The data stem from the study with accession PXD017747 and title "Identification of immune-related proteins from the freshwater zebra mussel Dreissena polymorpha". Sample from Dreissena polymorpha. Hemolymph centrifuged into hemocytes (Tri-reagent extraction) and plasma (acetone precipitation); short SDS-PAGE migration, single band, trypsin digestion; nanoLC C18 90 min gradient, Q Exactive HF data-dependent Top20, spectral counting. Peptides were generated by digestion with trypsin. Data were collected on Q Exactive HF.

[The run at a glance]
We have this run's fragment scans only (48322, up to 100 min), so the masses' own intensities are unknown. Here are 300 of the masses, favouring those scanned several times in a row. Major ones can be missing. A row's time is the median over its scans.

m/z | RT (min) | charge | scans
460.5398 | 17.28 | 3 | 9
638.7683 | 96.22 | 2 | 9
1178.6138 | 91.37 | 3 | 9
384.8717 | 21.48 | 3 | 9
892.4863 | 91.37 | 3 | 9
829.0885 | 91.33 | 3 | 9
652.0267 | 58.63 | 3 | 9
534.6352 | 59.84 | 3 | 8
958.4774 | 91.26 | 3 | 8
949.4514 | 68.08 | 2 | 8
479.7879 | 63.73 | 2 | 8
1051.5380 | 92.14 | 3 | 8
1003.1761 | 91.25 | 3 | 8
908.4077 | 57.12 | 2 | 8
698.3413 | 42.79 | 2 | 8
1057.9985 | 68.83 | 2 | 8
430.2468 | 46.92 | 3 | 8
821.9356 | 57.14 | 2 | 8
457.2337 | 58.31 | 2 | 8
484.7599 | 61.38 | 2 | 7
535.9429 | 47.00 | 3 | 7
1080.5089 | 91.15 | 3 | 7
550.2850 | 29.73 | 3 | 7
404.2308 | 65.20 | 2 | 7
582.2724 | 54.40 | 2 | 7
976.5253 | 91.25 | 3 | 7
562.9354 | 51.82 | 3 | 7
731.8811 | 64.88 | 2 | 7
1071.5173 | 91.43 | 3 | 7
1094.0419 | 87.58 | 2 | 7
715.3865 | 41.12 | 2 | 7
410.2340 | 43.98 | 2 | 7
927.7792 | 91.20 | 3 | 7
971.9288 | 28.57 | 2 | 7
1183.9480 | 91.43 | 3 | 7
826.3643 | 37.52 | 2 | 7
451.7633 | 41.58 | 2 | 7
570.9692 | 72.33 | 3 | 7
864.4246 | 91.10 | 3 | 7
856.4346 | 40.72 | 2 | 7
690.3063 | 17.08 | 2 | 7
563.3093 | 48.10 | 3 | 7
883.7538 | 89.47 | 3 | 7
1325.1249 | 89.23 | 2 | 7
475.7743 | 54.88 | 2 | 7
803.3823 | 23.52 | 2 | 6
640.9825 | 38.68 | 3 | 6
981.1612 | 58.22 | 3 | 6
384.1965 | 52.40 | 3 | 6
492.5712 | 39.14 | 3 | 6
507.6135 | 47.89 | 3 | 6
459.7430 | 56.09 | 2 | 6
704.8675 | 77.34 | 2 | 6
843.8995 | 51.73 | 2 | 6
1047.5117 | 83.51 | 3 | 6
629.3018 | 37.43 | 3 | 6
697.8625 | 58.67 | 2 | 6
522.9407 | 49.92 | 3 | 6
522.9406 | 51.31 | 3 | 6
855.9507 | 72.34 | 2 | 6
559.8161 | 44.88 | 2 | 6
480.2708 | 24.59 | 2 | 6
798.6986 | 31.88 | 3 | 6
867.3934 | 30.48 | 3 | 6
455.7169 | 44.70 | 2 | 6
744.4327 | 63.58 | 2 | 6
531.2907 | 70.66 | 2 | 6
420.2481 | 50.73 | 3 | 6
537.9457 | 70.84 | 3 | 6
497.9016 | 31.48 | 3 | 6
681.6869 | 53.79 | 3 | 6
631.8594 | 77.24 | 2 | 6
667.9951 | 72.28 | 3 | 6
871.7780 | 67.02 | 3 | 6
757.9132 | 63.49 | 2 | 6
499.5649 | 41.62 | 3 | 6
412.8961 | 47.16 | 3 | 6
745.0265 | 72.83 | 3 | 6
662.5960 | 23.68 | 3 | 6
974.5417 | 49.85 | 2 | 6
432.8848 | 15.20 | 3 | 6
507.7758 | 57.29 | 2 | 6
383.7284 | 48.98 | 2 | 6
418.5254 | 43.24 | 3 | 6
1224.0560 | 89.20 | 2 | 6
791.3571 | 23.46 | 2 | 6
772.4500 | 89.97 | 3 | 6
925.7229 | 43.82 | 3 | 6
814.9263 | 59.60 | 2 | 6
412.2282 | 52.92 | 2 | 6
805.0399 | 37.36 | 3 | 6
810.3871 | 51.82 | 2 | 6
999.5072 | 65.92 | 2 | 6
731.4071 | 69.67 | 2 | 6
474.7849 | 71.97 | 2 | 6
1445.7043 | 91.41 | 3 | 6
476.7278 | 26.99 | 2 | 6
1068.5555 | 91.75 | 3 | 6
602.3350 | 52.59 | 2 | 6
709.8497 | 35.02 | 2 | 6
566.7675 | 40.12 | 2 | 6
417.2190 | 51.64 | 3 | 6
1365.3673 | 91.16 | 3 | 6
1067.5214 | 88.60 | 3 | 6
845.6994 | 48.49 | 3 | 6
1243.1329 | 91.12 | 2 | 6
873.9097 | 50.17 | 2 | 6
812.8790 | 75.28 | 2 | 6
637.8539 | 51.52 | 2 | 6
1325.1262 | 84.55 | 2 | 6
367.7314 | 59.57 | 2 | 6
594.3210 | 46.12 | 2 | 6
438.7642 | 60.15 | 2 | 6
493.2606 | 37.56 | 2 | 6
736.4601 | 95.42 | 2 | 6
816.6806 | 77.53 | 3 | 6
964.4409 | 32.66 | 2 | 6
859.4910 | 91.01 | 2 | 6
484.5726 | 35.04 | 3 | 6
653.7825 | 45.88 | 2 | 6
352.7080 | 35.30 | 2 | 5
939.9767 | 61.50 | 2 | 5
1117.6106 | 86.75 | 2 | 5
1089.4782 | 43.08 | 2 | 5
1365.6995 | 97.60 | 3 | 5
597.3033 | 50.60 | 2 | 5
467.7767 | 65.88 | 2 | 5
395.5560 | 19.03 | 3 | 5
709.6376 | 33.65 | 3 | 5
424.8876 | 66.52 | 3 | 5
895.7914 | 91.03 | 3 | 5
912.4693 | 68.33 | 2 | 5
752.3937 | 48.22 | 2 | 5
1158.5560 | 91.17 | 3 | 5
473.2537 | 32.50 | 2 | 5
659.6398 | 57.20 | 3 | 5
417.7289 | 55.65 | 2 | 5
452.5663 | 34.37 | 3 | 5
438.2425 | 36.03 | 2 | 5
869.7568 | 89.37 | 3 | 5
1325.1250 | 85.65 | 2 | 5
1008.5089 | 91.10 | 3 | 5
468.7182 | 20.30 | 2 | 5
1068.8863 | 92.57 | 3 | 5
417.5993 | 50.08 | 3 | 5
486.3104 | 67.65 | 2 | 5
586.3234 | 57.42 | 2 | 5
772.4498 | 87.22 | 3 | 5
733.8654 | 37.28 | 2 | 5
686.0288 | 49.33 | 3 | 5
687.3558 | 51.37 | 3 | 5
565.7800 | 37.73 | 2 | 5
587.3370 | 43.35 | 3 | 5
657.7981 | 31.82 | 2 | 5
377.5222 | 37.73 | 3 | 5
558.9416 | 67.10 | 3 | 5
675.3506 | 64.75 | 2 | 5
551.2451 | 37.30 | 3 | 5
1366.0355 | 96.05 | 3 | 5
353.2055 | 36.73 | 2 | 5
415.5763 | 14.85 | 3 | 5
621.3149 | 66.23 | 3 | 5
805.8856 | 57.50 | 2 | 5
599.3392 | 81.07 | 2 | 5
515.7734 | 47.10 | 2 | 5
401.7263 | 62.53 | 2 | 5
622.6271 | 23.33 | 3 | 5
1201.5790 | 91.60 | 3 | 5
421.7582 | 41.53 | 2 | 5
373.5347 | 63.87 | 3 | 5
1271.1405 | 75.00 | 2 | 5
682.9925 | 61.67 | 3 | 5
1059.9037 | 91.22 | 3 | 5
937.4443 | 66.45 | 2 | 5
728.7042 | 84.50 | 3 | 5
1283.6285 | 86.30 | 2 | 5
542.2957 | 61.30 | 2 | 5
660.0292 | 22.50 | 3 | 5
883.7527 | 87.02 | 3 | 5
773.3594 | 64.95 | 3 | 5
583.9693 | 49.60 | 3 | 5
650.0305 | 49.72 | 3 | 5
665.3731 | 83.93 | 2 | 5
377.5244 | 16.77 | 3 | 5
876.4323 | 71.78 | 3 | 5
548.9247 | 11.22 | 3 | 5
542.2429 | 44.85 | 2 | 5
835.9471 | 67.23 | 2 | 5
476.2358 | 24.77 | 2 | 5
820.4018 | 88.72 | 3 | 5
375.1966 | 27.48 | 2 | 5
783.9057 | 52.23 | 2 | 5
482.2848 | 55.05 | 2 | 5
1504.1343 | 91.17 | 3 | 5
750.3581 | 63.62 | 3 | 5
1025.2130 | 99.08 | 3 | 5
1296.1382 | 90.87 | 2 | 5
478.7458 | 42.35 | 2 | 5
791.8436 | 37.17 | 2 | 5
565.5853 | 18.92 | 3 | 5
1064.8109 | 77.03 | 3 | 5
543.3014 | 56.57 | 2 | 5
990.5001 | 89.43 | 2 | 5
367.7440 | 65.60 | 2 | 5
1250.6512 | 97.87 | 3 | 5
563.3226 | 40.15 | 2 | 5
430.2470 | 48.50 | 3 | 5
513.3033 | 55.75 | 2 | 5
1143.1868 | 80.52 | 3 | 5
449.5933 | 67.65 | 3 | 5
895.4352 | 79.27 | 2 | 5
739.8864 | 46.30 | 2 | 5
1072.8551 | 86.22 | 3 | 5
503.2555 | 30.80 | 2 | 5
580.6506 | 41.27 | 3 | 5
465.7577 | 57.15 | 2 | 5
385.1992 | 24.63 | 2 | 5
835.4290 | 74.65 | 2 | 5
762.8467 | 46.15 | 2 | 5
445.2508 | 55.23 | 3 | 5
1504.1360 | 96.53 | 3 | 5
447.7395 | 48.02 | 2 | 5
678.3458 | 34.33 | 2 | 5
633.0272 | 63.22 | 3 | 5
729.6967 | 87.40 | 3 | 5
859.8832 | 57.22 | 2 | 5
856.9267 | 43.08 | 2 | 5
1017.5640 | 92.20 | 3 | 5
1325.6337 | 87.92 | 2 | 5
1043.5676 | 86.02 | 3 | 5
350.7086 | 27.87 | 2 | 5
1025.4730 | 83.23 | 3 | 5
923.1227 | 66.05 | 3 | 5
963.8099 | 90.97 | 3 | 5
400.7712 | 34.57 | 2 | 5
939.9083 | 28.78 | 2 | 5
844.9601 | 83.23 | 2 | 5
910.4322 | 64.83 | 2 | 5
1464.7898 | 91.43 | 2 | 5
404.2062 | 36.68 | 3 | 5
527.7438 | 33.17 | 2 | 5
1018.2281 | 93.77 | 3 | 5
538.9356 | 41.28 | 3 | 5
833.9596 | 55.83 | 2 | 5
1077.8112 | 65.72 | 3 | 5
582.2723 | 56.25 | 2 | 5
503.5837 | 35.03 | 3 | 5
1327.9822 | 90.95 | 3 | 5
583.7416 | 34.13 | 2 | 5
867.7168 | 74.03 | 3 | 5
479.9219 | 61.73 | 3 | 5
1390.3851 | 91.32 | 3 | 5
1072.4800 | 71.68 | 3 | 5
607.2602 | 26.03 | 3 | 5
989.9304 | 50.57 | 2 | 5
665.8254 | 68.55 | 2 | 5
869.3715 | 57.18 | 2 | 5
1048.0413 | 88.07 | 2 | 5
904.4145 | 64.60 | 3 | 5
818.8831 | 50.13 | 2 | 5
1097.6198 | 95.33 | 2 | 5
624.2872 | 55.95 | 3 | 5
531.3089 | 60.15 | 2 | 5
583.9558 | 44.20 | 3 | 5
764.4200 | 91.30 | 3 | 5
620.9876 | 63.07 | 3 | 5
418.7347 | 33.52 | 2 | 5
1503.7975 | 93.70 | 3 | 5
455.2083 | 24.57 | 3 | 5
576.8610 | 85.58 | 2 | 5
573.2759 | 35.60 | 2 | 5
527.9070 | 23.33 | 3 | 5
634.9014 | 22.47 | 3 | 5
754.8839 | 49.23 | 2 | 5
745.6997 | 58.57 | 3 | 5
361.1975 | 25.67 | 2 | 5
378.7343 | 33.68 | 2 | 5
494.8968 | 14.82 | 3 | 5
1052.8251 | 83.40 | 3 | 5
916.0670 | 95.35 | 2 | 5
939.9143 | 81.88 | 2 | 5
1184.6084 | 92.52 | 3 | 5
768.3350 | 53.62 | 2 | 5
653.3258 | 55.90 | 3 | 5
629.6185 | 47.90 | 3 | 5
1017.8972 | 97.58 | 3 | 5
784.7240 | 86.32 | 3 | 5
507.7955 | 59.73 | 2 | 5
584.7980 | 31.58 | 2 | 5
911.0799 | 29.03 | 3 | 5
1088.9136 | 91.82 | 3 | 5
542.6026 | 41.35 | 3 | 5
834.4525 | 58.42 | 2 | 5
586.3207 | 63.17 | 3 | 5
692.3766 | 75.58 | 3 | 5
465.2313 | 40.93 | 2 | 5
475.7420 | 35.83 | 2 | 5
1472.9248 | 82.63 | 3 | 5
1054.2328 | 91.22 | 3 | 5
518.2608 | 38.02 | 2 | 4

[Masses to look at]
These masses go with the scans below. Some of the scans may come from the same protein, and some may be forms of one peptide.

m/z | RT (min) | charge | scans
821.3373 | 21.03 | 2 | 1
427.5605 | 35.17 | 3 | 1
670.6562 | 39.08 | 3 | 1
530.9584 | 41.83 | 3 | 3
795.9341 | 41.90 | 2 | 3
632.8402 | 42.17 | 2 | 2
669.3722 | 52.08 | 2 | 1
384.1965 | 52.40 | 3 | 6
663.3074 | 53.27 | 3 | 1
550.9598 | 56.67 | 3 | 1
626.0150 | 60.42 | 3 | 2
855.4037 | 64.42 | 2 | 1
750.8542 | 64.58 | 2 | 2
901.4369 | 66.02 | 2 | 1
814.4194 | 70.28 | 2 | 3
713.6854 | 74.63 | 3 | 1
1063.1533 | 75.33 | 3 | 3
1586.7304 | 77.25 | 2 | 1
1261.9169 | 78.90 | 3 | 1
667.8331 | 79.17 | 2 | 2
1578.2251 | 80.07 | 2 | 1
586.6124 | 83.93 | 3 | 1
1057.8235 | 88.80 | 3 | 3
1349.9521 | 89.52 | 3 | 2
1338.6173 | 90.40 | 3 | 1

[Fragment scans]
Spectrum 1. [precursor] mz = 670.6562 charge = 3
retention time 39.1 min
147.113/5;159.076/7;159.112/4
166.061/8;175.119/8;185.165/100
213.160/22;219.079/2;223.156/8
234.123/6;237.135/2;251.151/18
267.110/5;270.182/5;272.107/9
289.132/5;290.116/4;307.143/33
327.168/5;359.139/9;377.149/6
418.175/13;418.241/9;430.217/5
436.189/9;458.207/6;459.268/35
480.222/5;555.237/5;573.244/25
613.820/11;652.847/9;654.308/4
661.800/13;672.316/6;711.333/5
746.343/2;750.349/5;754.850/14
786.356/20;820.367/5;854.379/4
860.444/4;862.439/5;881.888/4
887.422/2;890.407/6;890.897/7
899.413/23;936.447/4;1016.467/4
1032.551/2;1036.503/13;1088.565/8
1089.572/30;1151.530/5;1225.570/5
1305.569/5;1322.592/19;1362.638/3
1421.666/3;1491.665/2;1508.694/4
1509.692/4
Putative peptide: VIGTMSVGNDHINVHEC(cam)K
Probability: 0.99
Fragment assignments:
147.113: y1
159.076: int GT
185.165: a2
213.160: b2
219.079: int MS
223.156: int HI-CO
237.135: int VH
251.151: int HI
267.110: int HE
270.182: b3
289.132: y2-H2O
290.116: y2-NH3
307.143: y2
377.149: int GTMS
418.175: y3-H2O
436.189: y3
480.222: int NDHI
555.237: y4-H2O
573.244: y4
654.308: y5-H2O
661.800: y11++
672.316: y5
711.333: y12++
746.343: y13-NH3++
754.850: y13++
786.356: y6
820.367: y14++
890.407: y16-H2O++
890.897: y16-NH3++
899.413: y16++
1036.503: y8
1151.530: y9
1305.569: y11-NH3
1322.592: y11
1421.666: y12
1491.665: y13-NH3
1508.694: y13
1509.692: y13 M+1

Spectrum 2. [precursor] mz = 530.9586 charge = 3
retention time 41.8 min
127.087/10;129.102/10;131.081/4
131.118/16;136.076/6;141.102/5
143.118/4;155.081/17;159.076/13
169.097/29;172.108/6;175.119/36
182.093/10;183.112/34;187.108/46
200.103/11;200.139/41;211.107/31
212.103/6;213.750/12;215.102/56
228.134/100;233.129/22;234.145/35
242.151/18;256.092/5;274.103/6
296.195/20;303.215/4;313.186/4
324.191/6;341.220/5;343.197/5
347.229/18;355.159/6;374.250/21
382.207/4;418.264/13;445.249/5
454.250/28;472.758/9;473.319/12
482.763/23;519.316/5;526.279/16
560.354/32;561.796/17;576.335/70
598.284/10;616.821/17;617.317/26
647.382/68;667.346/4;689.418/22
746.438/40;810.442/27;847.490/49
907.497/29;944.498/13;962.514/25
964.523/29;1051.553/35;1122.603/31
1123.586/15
Putative peptide: LNIQASGPYSSVAKR
Probability: 0.99
Fragment assignments:
127.087: int GP-CO
131.081: int AS-CO
136.076: Y immonium
155.081: int GP
159.076: int AS
169.097: int SV-H2O
172.108: int QA-CO
175.119: y1
187.108: int SV
200.103: int QA
200.139: a2
211.107: b2-NH3
228.134: b2
242.151: int IQ
303.215: y2
313.186: int IQA
324.191: y6++
341.220: b3
374.250: y3
445.249: y8-H2O++
454.250: y8++
473.319: y4
482.763: y9++
526.279: y10++
560.354: y5
561.796: y11++
616.821: y12-H2O++
617.317: y12-NH3++
647.382: y6
667.346: b7-NH3
810.442: y7
907.497: y8
944.498: b9
964.523: y9
1051.553: y10
1122.603: y11

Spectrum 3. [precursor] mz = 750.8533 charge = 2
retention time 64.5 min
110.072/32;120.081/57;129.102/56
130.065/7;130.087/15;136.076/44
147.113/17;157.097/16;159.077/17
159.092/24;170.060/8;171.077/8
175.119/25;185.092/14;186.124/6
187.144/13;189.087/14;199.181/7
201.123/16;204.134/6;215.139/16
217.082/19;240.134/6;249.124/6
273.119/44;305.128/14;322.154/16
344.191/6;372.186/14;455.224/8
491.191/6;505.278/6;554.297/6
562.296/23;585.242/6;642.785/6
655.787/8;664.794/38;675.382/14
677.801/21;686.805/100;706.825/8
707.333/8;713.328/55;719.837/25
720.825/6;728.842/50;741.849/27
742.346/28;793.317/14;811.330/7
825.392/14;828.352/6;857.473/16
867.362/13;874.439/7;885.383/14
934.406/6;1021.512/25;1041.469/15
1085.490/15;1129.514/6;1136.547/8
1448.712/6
Putative peptide: TGNVTVTDLGPFGGK with a calcium ion in place of two protons (+37.947 Da) (unlocalised)
Probability: 0.90
Fragment assignments:
120.081: F immonium
129.102: y1-H2O
130.087: y1-NH3
147.113: y1
159.077: b2
186.124: y2-H2O
204.134: y2
273.119: b3
344.191: a4
372.186: b4
455.224: b5-H2O
505.278: y5
554.297: b6-H2O
562.296: y6
675.382: y7
741.849: precursor-H2O++
742.346: precursor-NH3++
811.330: y8-NH3
828.352: y8
1129.514: y11

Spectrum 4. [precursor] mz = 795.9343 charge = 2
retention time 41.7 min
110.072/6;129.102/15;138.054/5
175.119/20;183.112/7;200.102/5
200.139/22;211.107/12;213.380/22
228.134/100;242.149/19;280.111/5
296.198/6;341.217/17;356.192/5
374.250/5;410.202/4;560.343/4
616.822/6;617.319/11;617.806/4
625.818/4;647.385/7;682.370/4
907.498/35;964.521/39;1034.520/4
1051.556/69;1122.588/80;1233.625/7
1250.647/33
The same neutral mass as scan 2, in a different charge state and at about the same time. Shared peaks include that scan's b3, y1, y3, y6, y8, y9, y10 and y11.
Putative peptide: LNIQASGPYSSVAKR
Probability: 0.99
Fragment assignments:
175.119: y1
200.102: int QA
200.139: a2
211.107: b2-NH3
228.134: b2
242.149: int IQ
341.217: b3
356.192: int NIQ
374.250: y3
616.822: y12-H2O++
617.319: y12-NH3++
647.385: y6
682.370: y13++
907.498: y8
964.521: y9
1034.520: y10-NH3
1051.556: y10
1122.588: y11
1233.625: y12-NH3
1250.647: y12

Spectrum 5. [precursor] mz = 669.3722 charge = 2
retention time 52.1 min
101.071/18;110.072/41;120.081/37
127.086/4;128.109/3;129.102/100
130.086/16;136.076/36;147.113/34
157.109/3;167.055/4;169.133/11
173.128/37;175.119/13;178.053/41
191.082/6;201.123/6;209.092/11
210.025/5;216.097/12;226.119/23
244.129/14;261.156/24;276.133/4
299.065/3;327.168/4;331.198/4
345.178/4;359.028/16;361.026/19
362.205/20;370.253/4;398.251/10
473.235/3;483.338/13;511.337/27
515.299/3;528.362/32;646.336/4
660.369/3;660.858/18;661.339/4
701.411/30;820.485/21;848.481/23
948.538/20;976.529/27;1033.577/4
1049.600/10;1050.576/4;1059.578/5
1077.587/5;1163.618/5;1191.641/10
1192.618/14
Putative peptide: RLGAIW(kyn)FQTNK
Probability: 0.90
Fragment assignments:
101.071: Q immonium
120.081: F immonium
129.102: y1-H2O
130.086: y1-NH3
147.113: y1
244.129: y2-NH3
261.156: y2
345.178: y3-NH3
362.205: y3
398.251: b4
473.235: y4-NH3
483.338: a5
511.337: b5
660.369: precursor-H2O++
660.858: precursor-NH3++
701.411: b6
820.485: a7
848.481: b7
948.538: a8
976.529: b8
1059.578: b9-H2O
1077.587: b9
1163.618: y10-H2O

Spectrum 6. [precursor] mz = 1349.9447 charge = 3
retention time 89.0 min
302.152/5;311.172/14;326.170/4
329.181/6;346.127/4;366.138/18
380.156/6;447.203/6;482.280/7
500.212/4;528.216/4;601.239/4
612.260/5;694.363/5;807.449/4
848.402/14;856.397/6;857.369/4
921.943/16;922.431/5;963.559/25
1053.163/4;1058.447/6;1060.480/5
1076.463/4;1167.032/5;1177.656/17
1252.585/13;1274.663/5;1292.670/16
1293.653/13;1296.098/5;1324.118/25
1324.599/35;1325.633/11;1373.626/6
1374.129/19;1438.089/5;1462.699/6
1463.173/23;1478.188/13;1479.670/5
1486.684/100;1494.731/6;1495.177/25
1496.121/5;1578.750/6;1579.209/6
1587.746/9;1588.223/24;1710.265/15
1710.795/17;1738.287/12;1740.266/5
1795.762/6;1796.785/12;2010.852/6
Putative peptide: NLTEDGPFW(ox)PEVGSGIC(cam)C(cam)GIFGSSGDDVDRLGFAMLR
Probability: 0.40
Fragment assignments:
302.152: int GPF
311.172: b3-H2O
326.170: int PEV
329.181: b3
346.127: int TED
447.203: int PFW(ox)
482.280: y8++
612.260: b6-H2O
694.363: y6
807.449: y7
848.402: y16++
856.397: b8-H2O
857.369: b8-NH3
921.943: y17++
963.559: y8
1058.447: b9-H2O
1076.463: b9
1167.032: y21++
1177.656: y10
1274.663: y11-H2O
1292.670: y11
1324.118: y25++
1373.626: y26++
1478.188: y28-NH3++
1486.684: y28++
1578.750: y29-H2O++
1579.209: y29-NH3++
1587.746: y29++
1738.287: y32++

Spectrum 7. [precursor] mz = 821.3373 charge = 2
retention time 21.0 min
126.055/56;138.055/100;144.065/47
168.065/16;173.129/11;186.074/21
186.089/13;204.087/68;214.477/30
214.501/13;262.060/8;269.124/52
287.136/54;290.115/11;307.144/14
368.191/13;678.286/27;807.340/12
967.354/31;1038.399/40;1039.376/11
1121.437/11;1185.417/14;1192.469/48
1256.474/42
Putative peptide: ANTVAM(ox)AC(cam)EGGEQC(cam)K
Probability: 0.99
Fragment assignments:
186.089: b2
269.124: b3-H2O
287.136: b3
290.115: y2-NH3
307.144: y2
368.191: b4-H2O
678.286: y6
807.340: y7
967.354: y8
1038.399: y9
1121.437: y10-CH4SO
1185.417: y10
1192.469: y11-CH4SO
1256.474: y11

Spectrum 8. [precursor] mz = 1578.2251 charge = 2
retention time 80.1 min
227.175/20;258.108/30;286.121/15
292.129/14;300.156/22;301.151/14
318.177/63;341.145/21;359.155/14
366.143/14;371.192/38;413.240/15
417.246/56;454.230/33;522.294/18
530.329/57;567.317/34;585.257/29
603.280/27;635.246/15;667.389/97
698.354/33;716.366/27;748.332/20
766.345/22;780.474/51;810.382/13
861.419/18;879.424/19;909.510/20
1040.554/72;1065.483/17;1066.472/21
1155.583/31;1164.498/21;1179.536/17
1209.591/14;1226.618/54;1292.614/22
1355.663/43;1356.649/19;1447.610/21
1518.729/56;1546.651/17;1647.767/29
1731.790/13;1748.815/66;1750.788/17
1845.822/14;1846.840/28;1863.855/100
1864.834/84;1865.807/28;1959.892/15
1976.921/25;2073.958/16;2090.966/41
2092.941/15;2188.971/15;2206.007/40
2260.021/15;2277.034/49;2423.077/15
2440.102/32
Putative peptide: ILGEATMYADNIDTEYEADMELHLVNGK
Probability: 0.99
Fragment assignments:
227.175: b2
258.108: int GEA
300.156: int LGE
301.151: y3-NH3
318.177: y3
359.155: int GEAT
371.192: int LGEA
413.240: b4
417.246: y4
530.329: y5
567.317: b6-H2O
667.389: y6
698.354: b7-H2O
716.366: b7
780.474: y7
861.419: b8-H2O
879.424: b8
909.510: y8
1040.554: y9
1065.483: b10
1155.583: y10
1179.536: b11
1209.591: y11-NH3
1226.618: y11
1292.614: b12
1355.663: y12
1518.729: y13
1647.767: y14
1731.790: y15-NH3
1748.815: y15
1845.822: y16-H2O
1846.840: y16-H2O M+1
1863.855: y16
1959.892: y17-NH3
1976.921: y17
2073.958: y18-NH3
2090.966: y18
2188.971: y19-NH3
2206.007: y19
2260.021: y20-NH3
2277.034: y20
2423.077: y21-NH3
2440.102: y21

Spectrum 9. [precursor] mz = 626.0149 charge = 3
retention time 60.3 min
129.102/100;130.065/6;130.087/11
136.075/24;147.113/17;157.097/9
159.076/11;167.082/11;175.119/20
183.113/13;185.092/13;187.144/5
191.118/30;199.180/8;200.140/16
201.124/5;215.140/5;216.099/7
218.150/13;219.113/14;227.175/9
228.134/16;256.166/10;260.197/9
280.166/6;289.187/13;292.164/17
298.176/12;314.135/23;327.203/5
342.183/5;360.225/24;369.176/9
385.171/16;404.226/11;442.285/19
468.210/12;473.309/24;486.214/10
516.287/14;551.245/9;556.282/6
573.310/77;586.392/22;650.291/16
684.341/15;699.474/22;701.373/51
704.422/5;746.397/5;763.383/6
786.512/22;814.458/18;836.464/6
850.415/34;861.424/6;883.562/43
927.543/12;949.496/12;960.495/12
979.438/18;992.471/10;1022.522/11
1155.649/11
Putative peptide: FASSTVKEVLLQGGGNIR
Probability: 0.99
Fragment assignments:
175.119: y1
191.118: a2
219.113: b2
516.287: y5
556.282: y6-NH3
573.310: y6
684.341: y7-NH3
701.373: y7
814.458: y8
850.415: b8
927.543: y9
949.496: b9
1155.649: y11
Likely also present: YKPTDATTNPSLILAAAK (3+), giving y1 147.113, y2 218.150, y3 289.187, b2 292.164, y4 360.225, y5 473.309, y6 586.392, y7 699.474, y8 786.512, y9 883.562, b9 992.471

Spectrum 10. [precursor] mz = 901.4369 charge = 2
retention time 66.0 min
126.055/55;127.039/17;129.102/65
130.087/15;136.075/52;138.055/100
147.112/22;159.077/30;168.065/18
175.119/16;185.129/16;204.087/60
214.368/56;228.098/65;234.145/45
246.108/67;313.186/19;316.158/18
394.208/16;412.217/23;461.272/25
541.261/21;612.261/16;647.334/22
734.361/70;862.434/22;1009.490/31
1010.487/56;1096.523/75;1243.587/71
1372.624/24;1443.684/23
Putative peptide: TGSLAEFSFQSGENISK
Probability: 0.99
Fragment assignments:
129.102: y1-H2O
130.087: y1-NH3
147.112: y1
159.077: b2
185.129: int LA
228.098: b3-H2O
234.145: y2
246.108: b3
412.217: b5-H2O
461.272: y4
541.261: b6-H2O
647.334: y6
734.361: y7
862.434: y8
1009.490: y9
1096.523: y10
1243.587: y11
1372.624: y12
1443.684: y13

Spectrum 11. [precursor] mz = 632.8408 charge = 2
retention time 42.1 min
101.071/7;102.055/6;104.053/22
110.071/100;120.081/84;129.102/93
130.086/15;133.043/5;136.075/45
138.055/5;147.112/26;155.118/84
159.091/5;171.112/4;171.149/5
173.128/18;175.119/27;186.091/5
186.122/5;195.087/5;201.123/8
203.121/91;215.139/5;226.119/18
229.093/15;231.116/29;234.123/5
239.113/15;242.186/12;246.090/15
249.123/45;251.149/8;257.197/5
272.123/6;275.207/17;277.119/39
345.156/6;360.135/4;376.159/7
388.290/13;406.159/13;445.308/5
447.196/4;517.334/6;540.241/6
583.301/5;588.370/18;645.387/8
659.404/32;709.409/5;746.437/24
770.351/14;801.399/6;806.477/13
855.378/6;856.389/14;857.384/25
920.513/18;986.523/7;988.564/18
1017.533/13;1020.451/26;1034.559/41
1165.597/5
Putative peptide: VMNNFAAELKK
Probability: 0.99
Fragment assignments:
102.055: E immonium
104.053: M immonium
120.081: F immonium
129.102: y1-H2O
130.086: y1-NH3
147.112: y1
203.121: a2
231.116: b2
257.197: y2-H2O
272.123: int AAE
275.207: y2
345.156: b3
360.135: int MNN
376.159: int NNF
388.290: y3
447.196: int NNFA
517.334: y4
583.301: y10++
588.370: y5
659.404: y6
806.477: y7
920.513: y8
1017.533: y9-NH3
1034.559: y9
1165.597: y10

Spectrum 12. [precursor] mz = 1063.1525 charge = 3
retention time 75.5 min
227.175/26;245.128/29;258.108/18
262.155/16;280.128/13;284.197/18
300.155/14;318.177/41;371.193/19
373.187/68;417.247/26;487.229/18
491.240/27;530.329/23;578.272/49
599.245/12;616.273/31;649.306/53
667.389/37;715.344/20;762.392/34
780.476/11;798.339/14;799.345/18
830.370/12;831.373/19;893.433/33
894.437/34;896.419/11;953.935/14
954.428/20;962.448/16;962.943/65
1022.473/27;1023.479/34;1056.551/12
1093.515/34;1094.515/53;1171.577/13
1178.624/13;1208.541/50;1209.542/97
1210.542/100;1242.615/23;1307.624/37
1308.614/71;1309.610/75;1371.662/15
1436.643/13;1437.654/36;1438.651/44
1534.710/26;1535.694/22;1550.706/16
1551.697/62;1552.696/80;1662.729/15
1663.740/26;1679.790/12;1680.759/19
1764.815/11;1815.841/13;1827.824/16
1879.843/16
Relative to scan 8, the neutral mass is about 32.00 Da heavier. Recurring here: scan 8's b2, y3, y4, y5, y6 and y7.
Putative peptide: ILGEATM(ox)YADNIDTEYEADM(ox)ELHLVNGK
Probability: 0.99
Fragment assignments:
227.175: b2
258.108: int GEA
284.197: b3
300.155: int LGE
318.177: y3
371.193: int LGEA
417.247: y4
530.329: y5
667.389: y6
780.476: y7
1056.551: y9
1171.577: y10
1178.624: y11-CH4SO
1242.615: y11
1308.614: b12
1309.610: b12 M+1
1371.662: y12
1534.710: y13
1764.815: y15
1815.841: y16-CH4SO
1879.843: y16
Likely also present: EAPFQNEVDAEMLASGC(cam)VR (2+), giving y4 491.240, y5 578.272, y6 649.306, y7 762.392, y8 893.433, y9 1022.473, y10 1093.515, y11 1208.541, y13 1436.643

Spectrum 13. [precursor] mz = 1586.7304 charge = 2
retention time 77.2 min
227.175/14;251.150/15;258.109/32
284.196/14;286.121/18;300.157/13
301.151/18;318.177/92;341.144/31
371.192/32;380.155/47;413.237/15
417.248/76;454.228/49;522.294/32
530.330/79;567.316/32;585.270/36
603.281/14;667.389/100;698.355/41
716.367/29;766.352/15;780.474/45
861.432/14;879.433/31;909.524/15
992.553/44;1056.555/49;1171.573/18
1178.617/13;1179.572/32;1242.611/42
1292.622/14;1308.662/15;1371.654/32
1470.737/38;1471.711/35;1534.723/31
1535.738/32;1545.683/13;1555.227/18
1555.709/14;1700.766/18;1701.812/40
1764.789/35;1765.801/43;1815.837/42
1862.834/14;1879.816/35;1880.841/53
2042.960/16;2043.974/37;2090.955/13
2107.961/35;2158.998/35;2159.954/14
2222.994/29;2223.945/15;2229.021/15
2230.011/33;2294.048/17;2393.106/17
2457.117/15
Putative peptide: ILGEATMYADNIDTEYEADM(ox)ELHLVNGK isolated at M+1
Probability: 0.60
Fragment assignments:
227.175: b2
251.150: int LH
258.109: int GEA
284.196: b3
300.157: int LGE
301.151: y3-NH3
318.177: y3
371.192: int LGEA
413.237: b4
417.248: y4
530.330: y5
567.316: b6-H2O
667.389: y6
698.355: b7-H2O
716.367: b7
780.474: y7
861.432: b8-H2O
879.433: b8
909.524: y8
992.553: y9-CH4SO
1056.555: y9
1171.573: y10
1178.617: y11-CH4SO
1242.611: y11
1292.622: b12
1371.654: y12
1534.723: y13
1535.738: y13 M+1
1764.789: y15
1765.801: y15 M+1
1815.837: y16-CH4SO
1862.834: y16-NH3
1879.816: y16
2042.960: y18-CH4SO
2043.974: y18-CH4SO M+1
2229.021: y20-CH4SO
2230.011: y20-CH4SO M+1

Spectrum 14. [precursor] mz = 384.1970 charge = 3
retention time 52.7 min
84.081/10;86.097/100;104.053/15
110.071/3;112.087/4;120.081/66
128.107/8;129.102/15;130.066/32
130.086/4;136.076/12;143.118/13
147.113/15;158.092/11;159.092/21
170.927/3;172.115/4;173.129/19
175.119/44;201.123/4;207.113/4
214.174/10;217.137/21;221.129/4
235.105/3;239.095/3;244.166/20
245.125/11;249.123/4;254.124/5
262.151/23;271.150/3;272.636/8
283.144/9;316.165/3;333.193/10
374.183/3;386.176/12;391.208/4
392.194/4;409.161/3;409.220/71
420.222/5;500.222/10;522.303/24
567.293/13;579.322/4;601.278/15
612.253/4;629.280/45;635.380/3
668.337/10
Putative peptide: NRDWGIFSR
Probability: 0.99
Fragment assignments:
86.097: L/I immonium
112.087: R-NH3 immonium
120.081: F immonium
158.092: y1-NH3
159.092: W immonium
175.119: y1
207.113: int FS-CO
235.105: int FS
245.125: y2-NH3
254.124: b2-NH3
262.151: y2
271.150: b2
386.176: b3
391.208: y3-H2O
392.194: y3-NH3
409.220: y3
522.303: y4
579.322: y5
612.253: b5-NH3
629.280: b5

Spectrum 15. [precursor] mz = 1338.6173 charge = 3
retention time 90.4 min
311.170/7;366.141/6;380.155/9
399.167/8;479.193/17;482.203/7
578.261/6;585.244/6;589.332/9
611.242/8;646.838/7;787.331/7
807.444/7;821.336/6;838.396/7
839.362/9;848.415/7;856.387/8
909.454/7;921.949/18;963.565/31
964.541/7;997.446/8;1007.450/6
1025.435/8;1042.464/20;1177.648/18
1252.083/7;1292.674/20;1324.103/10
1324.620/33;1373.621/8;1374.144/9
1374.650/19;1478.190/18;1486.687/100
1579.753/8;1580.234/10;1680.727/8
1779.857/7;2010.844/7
Putative peptide: NLT(-h2o)EDGPFWPEVGSGIC(cam)C(cam)GIFGSSGDDVDRLGFAMLR
Probability: 0.20
Runners-up: NLTED(-h2o)GPFWPEVGSGIC(cam)C(cam)GIFGSSGDDVDRLGFAMLR (confidence 0.10)
Same sequence; the site is what is uncertain.
Fragment assignments under the best match:
311.170: b3
589.332: y10++
646.838: y11++
807.444: y7
839.362: b8-NH3
848.415: y16++
856.387: b8
921.949: y17++
963.565: y8
1025.435: b9-NH3
1042.464: b9
1177.648: y10
1252.083: y23++
1292.674: y11
1324.103: y25++
1373.621: y26++
1478.190: y28-NH3++
1486.687: y28++
1579.753: y29++
1680.727: b32-NH3++

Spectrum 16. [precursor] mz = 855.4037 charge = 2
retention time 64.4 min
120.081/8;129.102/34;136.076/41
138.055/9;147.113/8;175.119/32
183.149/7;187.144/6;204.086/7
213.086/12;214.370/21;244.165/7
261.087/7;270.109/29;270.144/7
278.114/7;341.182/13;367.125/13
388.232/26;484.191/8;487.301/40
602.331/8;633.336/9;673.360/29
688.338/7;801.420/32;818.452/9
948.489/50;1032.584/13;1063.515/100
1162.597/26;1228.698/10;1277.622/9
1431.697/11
Putative peptide: no confident match

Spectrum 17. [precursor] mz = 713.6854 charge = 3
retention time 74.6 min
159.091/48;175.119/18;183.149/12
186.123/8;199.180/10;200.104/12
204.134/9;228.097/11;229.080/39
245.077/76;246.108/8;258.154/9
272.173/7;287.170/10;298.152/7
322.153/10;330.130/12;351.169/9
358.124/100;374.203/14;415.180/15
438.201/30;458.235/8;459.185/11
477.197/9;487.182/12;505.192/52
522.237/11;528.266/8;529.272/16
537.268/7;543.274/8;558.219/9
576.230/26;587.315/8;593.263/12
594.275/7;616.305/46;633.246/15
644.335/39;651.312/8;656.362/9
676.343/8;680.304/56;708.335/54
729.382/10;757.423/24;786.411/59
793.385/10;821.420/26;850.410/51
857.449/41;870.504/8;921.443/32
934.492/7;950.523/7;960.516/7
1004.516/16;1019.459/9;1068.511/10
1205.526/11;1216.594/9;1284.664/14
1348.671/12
Putative peptide: SGTSGSWKPMWLLGNVSM(ox)GK
Probability: 0.99
Fragment assignments:
159.091: W immonium
186.123: y2-H2O
204.134: y2
228.097: b3-H2O
246.108: b3
287.170: y3-CH4SO
351.169: y3
374.203: y4-CH4SO
415.180: int PMW
438.201: y4
459.185: b6-H2O
477.197: b6
528.266: int PMWL
537.268: y5
543.274: int WKPM
587.315: y6-CH4SO
644.335: y7-CH4SO
651.312: y6
708.335: y7
757.423: y8-CH4SO
821.420: y8
870.504: y9-CH4SO
1019.459: b10
1348.671: y12

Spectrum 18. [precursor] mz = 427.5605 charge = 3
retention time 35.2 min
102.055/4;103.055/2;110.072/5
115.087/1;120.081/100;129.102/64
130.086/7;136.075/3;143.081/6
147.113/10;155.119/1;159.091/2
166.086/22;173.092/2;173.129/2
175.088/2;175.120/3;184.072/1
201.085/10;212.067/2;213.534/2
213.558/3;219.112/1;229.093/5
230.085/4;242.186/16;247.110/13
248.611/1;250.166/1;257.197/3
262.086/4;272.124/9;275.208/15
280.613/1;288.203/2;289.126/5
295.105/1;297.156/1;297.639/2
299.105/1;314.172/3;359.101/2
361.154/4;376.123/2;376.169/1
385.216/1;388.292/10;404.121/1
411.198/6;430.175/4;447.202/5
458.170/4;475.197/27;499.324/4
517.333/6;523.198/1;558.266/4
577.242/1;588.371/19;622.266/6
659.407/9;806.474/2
Compared with scan 11, this peptide measures about 15.99 Da heavier. Shared peaks include that scan's y1, y2, y3, y4, y5, y6 and y7. Shifted by that mass: scan 11's b2 to 247.110, b3 to 361.154.
Putative peptide: VM(ox)NNFAAELKK
Probability: 0.99
Fragment assignments:
102.055: E immonium
115.087: int AA-CO
120.081: F immonium
129.102: y1-H2O
130.086: y1-NH3
143.081: int AA
147.113: y1
173.092: int AE-CO
201.085: int AE
219.112: int FA
229.093: int NN
242.186: int LK
247.110: b2
250.166: y4-H2O++
257.197: y2-H2O
262.086: int M(ox)N
272.124: int AAE
275.208: y2
297.156: b3-CH4SO
314.172: int AEL
361.154: b3
388.292: y3
411.198: b4-CH4SO
447.202: a4
458.170: b4-NH3
475.197: b4
499.324: y4-H2O
517.333: y4
523.198: int M(ox)NNF
558.266: b5-CH4SO
588.371: y5
622.266: b5
659.407: y6
806.474: y7

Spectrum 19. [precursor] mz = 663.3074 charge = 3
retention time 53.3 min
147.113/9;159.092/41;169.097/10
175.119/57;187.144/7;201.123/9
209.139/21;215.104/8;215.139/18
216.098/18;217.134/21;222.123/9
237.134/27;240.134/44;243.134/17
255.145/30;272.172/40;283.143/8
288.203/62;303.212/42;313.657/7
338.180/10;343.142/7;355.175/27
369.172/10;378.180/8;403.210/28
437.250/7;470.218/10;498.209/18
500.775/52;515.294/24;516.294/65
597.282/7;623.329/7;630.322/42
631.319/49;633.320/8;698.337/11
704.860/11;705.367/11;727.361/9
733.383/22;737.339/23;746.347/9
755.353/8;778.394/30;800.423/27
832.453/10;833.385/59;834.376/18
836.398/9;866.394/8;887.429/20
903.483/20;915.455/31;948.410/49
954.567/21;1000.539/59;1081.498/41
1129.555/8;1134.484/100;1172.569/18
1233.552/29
Putative peptide: EKC(cam)TVHVWDSDDIMPR
Probability: 0.99
Fragment assignments:
159.092: W immonium
175.119: y1
201.123: int TV
209.139: int VH-CO
237.134: int VH
240.134: b2-H2O
255.145: y2-NH3
272.172: y2
338.180: int TVH
369.172: b6-H2O++
378.180: b6++
403.210: y3
437.250: int TVHV
498.209: int C(cam)TVH
516.294: y4
631.319: y5
737.339: b6-H2O
746.347: y6
755.353: b6
833.385: y7
836.398: b7-H2O
948.410: y8
1134.484: y9
1233.552: y10

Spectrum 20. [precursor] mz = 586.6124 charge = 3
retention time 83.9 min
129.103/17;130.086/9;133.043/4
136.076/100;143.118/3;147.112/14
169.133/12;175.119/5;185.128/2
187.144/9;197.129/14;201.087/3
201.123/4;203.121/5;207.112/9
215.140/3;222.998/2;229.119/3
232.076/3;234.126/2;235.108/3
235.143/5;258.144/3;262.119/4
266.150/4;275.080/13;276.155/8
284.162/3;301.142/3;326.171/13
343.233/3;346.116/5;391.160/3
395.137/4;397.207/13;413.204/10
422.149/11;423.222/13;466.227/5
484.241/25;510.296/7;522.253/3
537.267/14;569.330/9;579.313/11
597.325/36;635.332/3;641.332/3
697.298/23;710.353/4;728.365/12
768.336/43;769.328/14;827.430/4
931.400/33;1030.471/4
Putative peptide: PVEKLMEYAC(cam)NFEK
Probability: 0.99
Fragment assignments:
129.103: y1-H2O
130.086: y1-NH3
133.043: C(cam) immonium
136.076: Y immonium
147.112: y1
169.133: a2
197.129: b2
201.123: int VE-CO
207.112: int YA-CO
229.119: int VE
232.076: int AC(cam)
234.126: int NF-CO
235.108: int YA
258.144: y2-H2O
262.119: int NF
275.080: int C(cam)N
276.155: y2
326.171: b3
346.116: int AC(cam)N
391.160: int NFE
395.137: int YAC(cam)
422.149: int C(cam)NF
423.222: y3
537.267: y4
697.298: y5
768.336: y6
827.430: b7
931.400: y7

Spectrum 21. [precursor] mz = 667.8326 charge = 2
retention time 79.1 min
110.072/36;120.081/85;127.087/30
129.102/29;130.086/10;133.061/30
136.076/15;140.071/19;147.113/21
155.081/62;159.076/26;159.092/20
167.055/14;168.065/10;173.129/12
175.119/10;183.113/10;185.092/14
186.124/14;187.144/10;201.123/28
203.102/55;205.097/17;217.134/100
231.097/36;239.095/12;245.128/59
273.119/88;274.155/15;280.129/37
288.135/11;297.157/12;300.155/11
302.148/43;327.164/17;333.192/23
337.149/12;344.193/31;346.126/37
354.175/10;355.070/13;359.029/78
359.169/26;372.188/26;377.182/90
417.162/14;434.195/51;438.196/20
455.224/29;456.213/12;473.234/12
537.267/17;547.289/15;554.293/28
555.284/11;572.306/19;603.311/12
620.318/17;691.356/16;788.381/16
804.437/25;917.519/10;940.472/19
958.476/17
Relative to scan 3, the neutral mass is about 166.04 Da lighter. Shared peaks include that scan's b2, b3 and b4.
Putative peptide: TGNVTVTDLGPFGG
Probability: 0.99
Fragment assignments:
120.081: F immonium
133.061: y2
159.076: b2
245.128: a3
273.119: b3
280.129: y3
302.148: int GPF
344.193: a4
354.175: b4-H2O
359.169: y4-H2O
372.188: b4
377.182: y4
455.224: b5-H2O
456.213: b5-NH3
473.234: b5
547.289: y6
554.293: b6-H2O
572.306: b6
788.381: b8
940.472: b10-H2O
958.476: b10

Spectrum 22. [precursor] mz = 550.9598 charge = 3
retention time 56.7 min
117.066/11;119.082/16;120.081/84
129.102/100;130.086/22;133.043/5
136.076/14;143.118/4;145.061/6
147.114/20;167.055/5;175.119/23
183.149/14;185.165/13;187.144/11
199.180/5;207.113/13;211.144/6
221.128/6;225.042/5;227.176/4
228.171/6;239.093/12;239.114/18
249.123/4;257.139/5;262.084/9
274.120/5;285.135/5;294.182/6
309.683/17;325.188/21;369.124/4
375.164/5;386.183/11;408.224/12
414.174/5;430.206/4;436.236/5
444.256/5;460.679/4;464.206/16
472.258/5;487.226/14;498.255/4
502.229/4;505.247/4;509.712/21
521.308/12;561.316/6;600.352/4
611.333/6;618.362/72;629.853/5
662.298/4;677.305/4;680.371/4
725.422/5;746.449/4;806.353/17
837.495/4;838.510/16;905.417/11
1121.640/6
Putative peptide: GSFTHFEVKPLNFK
Probability: 0.99
Fragment assignments:
117.066: a2
120.081: F immonium
129.102: y1-H2O
130.086: y1-NH3
145.061: b2
147.114: y1
183.149: int PL-CO
211.144: int PL
221.128: int FT-CO
228.171: int VK
239.114: int TH
249.123: int FT
257.139: int HF-CO
274.120: b3-H2O
285.135: int HF
294.182: y2
309.683: y5++
325.188: int PLN
375.164: b4-H2O
386.183: int FTH
408.224: y3
472.258: int PLNF
521.308: y4
561.316: y9++
618.362: y5
629.853: y10++
677.305: b6
680.371: y11++
746.449: y6
806.353: b7
905.417: b8
1121.640: y9

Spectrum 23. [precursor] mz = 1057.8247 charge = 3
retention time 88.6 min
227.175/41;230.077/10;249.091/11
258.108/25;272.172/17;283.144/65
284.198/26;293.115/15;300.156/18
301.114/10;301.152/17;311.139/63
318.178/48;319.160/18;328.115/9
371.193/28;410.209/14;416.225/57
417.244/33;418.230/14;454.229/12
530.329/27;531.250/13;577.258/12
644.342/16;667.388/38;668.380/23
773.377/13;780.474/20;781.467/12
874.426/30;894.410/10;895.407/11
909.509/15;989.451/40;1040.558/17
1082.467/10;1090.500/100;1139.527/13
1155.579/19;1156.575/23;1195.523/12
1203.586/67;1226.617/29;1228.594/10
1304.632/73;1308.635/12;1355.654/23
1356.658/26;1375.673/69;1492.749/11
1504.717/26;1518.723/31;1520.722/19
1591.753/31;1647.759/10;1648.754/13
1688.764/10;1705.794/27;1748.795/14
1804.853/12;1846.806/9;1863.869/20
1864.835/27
Relative to scan 12, the neutral mass is about 15.98 Da lighter. Recurring here: that scan's b2, b3, b12, y3, y4, y5, y6 and y7. Moved by the same mass: scan 12's y9 to 1040.558, y10 to 1155.579, y11 to 1226.617, y12 to 1355.654, y13 to 1518.723.
Putative peptide: ILGEATM(ox)YADNIDTEYEADMELHLVNGK
Probability: 0.99
Fragment assignments:
227.175: b2
258.108: int GEA
284.198: b3
300.156: int LGE
301.114: int ADN
301.152: y3-NH3
318.178: y3
371.193: int LGEA
417.244: y4
530.329: y5
667.388: y6
780.474: y7
895.407: b8
909.509: y8
1040.558: y9
1155.579: y10
1156.575: y10 M+1
1195.523: b11
1226.617: y11
1308.635: b12
1355.654: y12
1356.658: y12 M+1
1518.723: y13
1647.759: y14
1648.754: y14 M+1
1748.795: y15
1846.806: y16-NH3
1863.869: y16

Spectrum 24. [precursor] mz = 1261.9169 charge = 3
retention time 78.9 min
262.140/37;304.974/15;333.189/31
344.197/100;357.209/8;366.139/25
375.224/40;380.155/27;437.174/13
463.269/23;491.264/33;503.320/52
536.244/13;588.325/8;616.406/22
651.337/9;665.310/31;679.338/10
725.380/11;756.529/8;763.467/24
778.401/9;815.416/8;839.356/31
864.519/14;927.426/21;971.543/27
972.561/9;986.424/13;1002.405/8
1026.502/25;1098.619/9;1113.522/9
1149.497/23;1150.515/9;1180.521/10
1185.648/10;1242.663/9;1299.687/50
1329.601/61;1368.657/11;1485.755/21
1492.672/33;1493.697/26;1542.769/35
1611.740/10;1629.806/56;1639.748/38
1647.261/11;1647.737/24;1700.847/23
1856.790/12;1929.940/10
Putative peptide: PFVFPHSDVSTDYFTDNNASGGEGGSSFTFIKIDK
Probability: 0.99
Fragment assignments:
262.140: y2
344.197: b3
357.209: y3-H2O
375.224: y3
463.269: a4
491.264: b4
503.320: y4
536.244: int PHSDV
588.325: b5
616.406: y5
665.310: b12++
725.380: b6
763.467: y6
815.416: y16++
864.519: y7
927.426: b8
1026.502: b9
1098.619: y9
1113.522: b10
1185.648: y10
1242.663: y11
1299.687: y12
1329.601: b12
1485.755: y14
1492.672: b13
1542.769: y15
1611.740: a14
1629.806: y16
1639.748: b14
1647.261: y31++
1700.847: y17

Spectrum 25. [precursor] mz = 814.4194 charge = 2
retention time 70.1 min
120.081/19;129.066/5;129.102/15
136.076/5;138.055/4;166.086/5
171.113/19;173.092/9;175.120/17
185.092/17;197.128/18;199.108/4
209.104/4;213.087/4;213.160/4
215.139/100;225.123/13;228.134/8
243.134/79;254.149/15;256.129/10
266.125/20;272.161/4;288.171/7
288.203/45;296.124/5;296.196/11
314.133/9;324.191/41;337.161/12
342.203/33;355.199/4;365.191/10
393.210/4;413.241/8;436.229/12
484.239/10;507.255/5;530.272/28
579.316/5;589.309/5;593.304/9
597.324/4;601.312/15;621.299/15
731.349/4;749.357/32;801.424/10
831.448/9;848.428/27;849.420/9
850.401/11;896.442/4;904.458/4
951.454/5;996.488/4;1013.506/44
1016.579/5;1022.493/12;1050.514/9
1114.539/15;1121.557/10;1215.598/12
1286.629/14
Putative peptide: EIVATTPDTVAHQVF
Probability: 0.99
Fragment assignments:
120.081: F immonium
166.086: y1
171.113: int VA
173.092: int AT
185.092: int PD-CO
199.108: int TP
209.104: int AH
213.087: int PD
213.160: int IV
215.139: a2
225.123: b2-H2O
228.134: int QV
243.134: b2
254.149: int VAT-H2O
266.125: int HQ
272.161: int VAT
296.124: int TPD-H2O
314.133: int TPD
324.191: b3-H2O
337.161: int AHQ
342.203: b3
365.191: int HQV
393.210: y3
413.241: b4
436.229: int VAHQ
484.239: int PDTVA
507.255: y9++
530.272: y4
597.324: b6-H2O
601.312: y5
621.299: int PDTVAH
801.424: y7
996.488: y9-NH3
1013.506: y9
1114.539: y10
1215.598: y11
1286.629: y12

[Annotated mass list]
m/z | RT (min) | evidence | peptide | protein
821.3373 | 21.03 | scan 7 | ANTVAM(ox)AC(cam)EGGEQC(cam)K | NTR domain-containing protein (A0A9D4I807)
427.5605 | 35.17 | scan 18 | VM(ox)NNFAAELKK | NTR domain-containing protein (A0A9D4I807)
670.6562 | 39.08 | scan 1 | VIGTMSVGNDHINVHEC(cam)K | Glyoxylate reductase/hydroxypyruvate reductase (A0A9D4F1R7)
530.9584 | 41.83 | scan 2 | LNIQASGPYSSVAKR | Jacalin-type lectin domain-containing protein (A0A9D4M163)
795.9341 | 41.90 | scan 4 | LNIQASGPYSSVAKR | Jacalin-type lectin domain-containing protein (A0A9D4M163)
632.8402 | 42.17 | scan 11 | VMNNFAAELKK | NTR domain-containing protein (A0A9D4I807)
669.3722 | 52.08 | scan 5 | RLGAIW(kyn)FQTNK | Jacalin-type lectin domain-containing protein (A0A9D4M163)
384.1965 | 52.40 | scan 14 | NRDWGIFSR | Jacalin-type lectin domain-containing protein (A0A9D4M163)
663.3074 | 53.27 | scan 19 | EKC(cam)TVHVWDSDDIMPR | Glyoxylate reductase/hydroxypyruvate reductase (A0A9D4F1R7)
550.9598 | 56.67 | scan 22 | GSFTHFEVKPLNFK | Uncharacterized protein (A0A9D3YCG8)
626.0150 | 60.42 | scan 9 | FASSTVKEVLLQGGGNIR | NTR domain-containing protein (A0A9D4I807)
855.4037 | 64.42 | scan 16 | not assigned | -
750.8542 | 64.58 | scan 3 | TGNVTVTDLGPFGGK with a calcium ion in place of two protons (+37.947 Da) (unlocalised) | Jacalin-type lectin domain-containing protein (A0A9D4M163)
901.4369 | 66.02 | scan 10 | TGSLAEFSFQSGENISK | Jacalin-type lectin domain-containing protein (A0A9D4M163)
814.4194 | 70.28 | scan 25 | EIVATTPDTVAHQVF | Jacalin-type lectin domain-containing protein (A0A9D4M163)
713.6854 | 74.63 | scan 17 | SGTSGSWKPMWLLGNVSM(ox)GK | Glyoxylate reductase/hydroxypyruvate reductase (A0A9D4F1R7)
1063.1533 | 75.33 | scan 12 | ILGEATM(ox)YADNIDTEYEADM(ox)ELHLVNGK | Jacalin-type lectin domain-containing protein (A0A9D4M163)
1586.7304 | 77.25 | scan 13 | ILGEATMYADNIDTEYEADM(ox)ELHLVNGK isolated at M+1 (uncertain) | Jacalin-type lectin domain-containing protein (A0A9D4M163), if the peptide is right
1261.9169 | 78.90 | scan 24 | PFVFPHSDVSTDYFTDNNASGGEGGSSFTFIKIDK | Jacalin-type lectin domain-containing protein (A0A9D4M163)
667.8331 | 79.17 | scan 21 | TGNVTVTDLGPFGG | Jacalin-type lectin domain-containing protein (A0A9D4M163)
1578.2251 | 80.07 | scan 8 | ILGEATMYADNIDTEYEADMELHLVNGK | Jacalin-type lectin domain-containing protein (A0A9D4M163)
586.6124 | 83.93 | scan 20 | PVEKLMEYAC(cam)NFEK | NTR domain-containing protein (A0A9D4I807)
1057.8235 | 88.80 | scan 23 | ILGEATM(ox)YADNIDTEYEADMELHLVNGK | Jacalin-type lectin domain-containing protein (A0A9D4M163)
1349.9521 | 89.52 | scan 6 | NLTEDGPFW(ox)PEVGSGIC(cam)C(cam)GIFGSSGDDVDRLGFAMLR (only a guess) | Jacalin-type lectin domain-containing protein (A0A9D4M163), if the peptide is right
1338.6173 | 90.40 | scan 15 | NLT(-h2o)EDGPFWPEVGSGIC(cam)C(cam)GIFGSSGDDVDRLGFAMLR (only a guess) | Jacalin-type lectin domain-containing protein (A0A9D4M163), if the peptide is right

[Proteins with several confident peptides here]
- Scans 1, 17 and 19: 3 peptides of Glyoxylate reductase/hydroxypyruvate reductase (DPMN_168423, A0A9D4F1R7). These scans cover residues 22-37, 72-89 and 130-149 of its 311 residues.
- Scans 2, 3, 4, 5, 8, 10, 12, 14, 21, 23, 24 and 25: 9 peptides of Jacalin-type lectin domain-containing protein (DPMN_032081, A0A9D4M163). These scans cover residues 31-65, 100-131, 133-152, 207-221, 307-334 and 351-365 of its 365 residues. Scans 6, 13 and 15 may belong here too.
- Scans 7, 9, 11, 18 and 20: 4 peptides of NTR domain-containing protein (DPMN_186243, A0A9D4I807). These scans cover residues 99-113, 149-162, 184-201 and 257-267 of its 273 residues.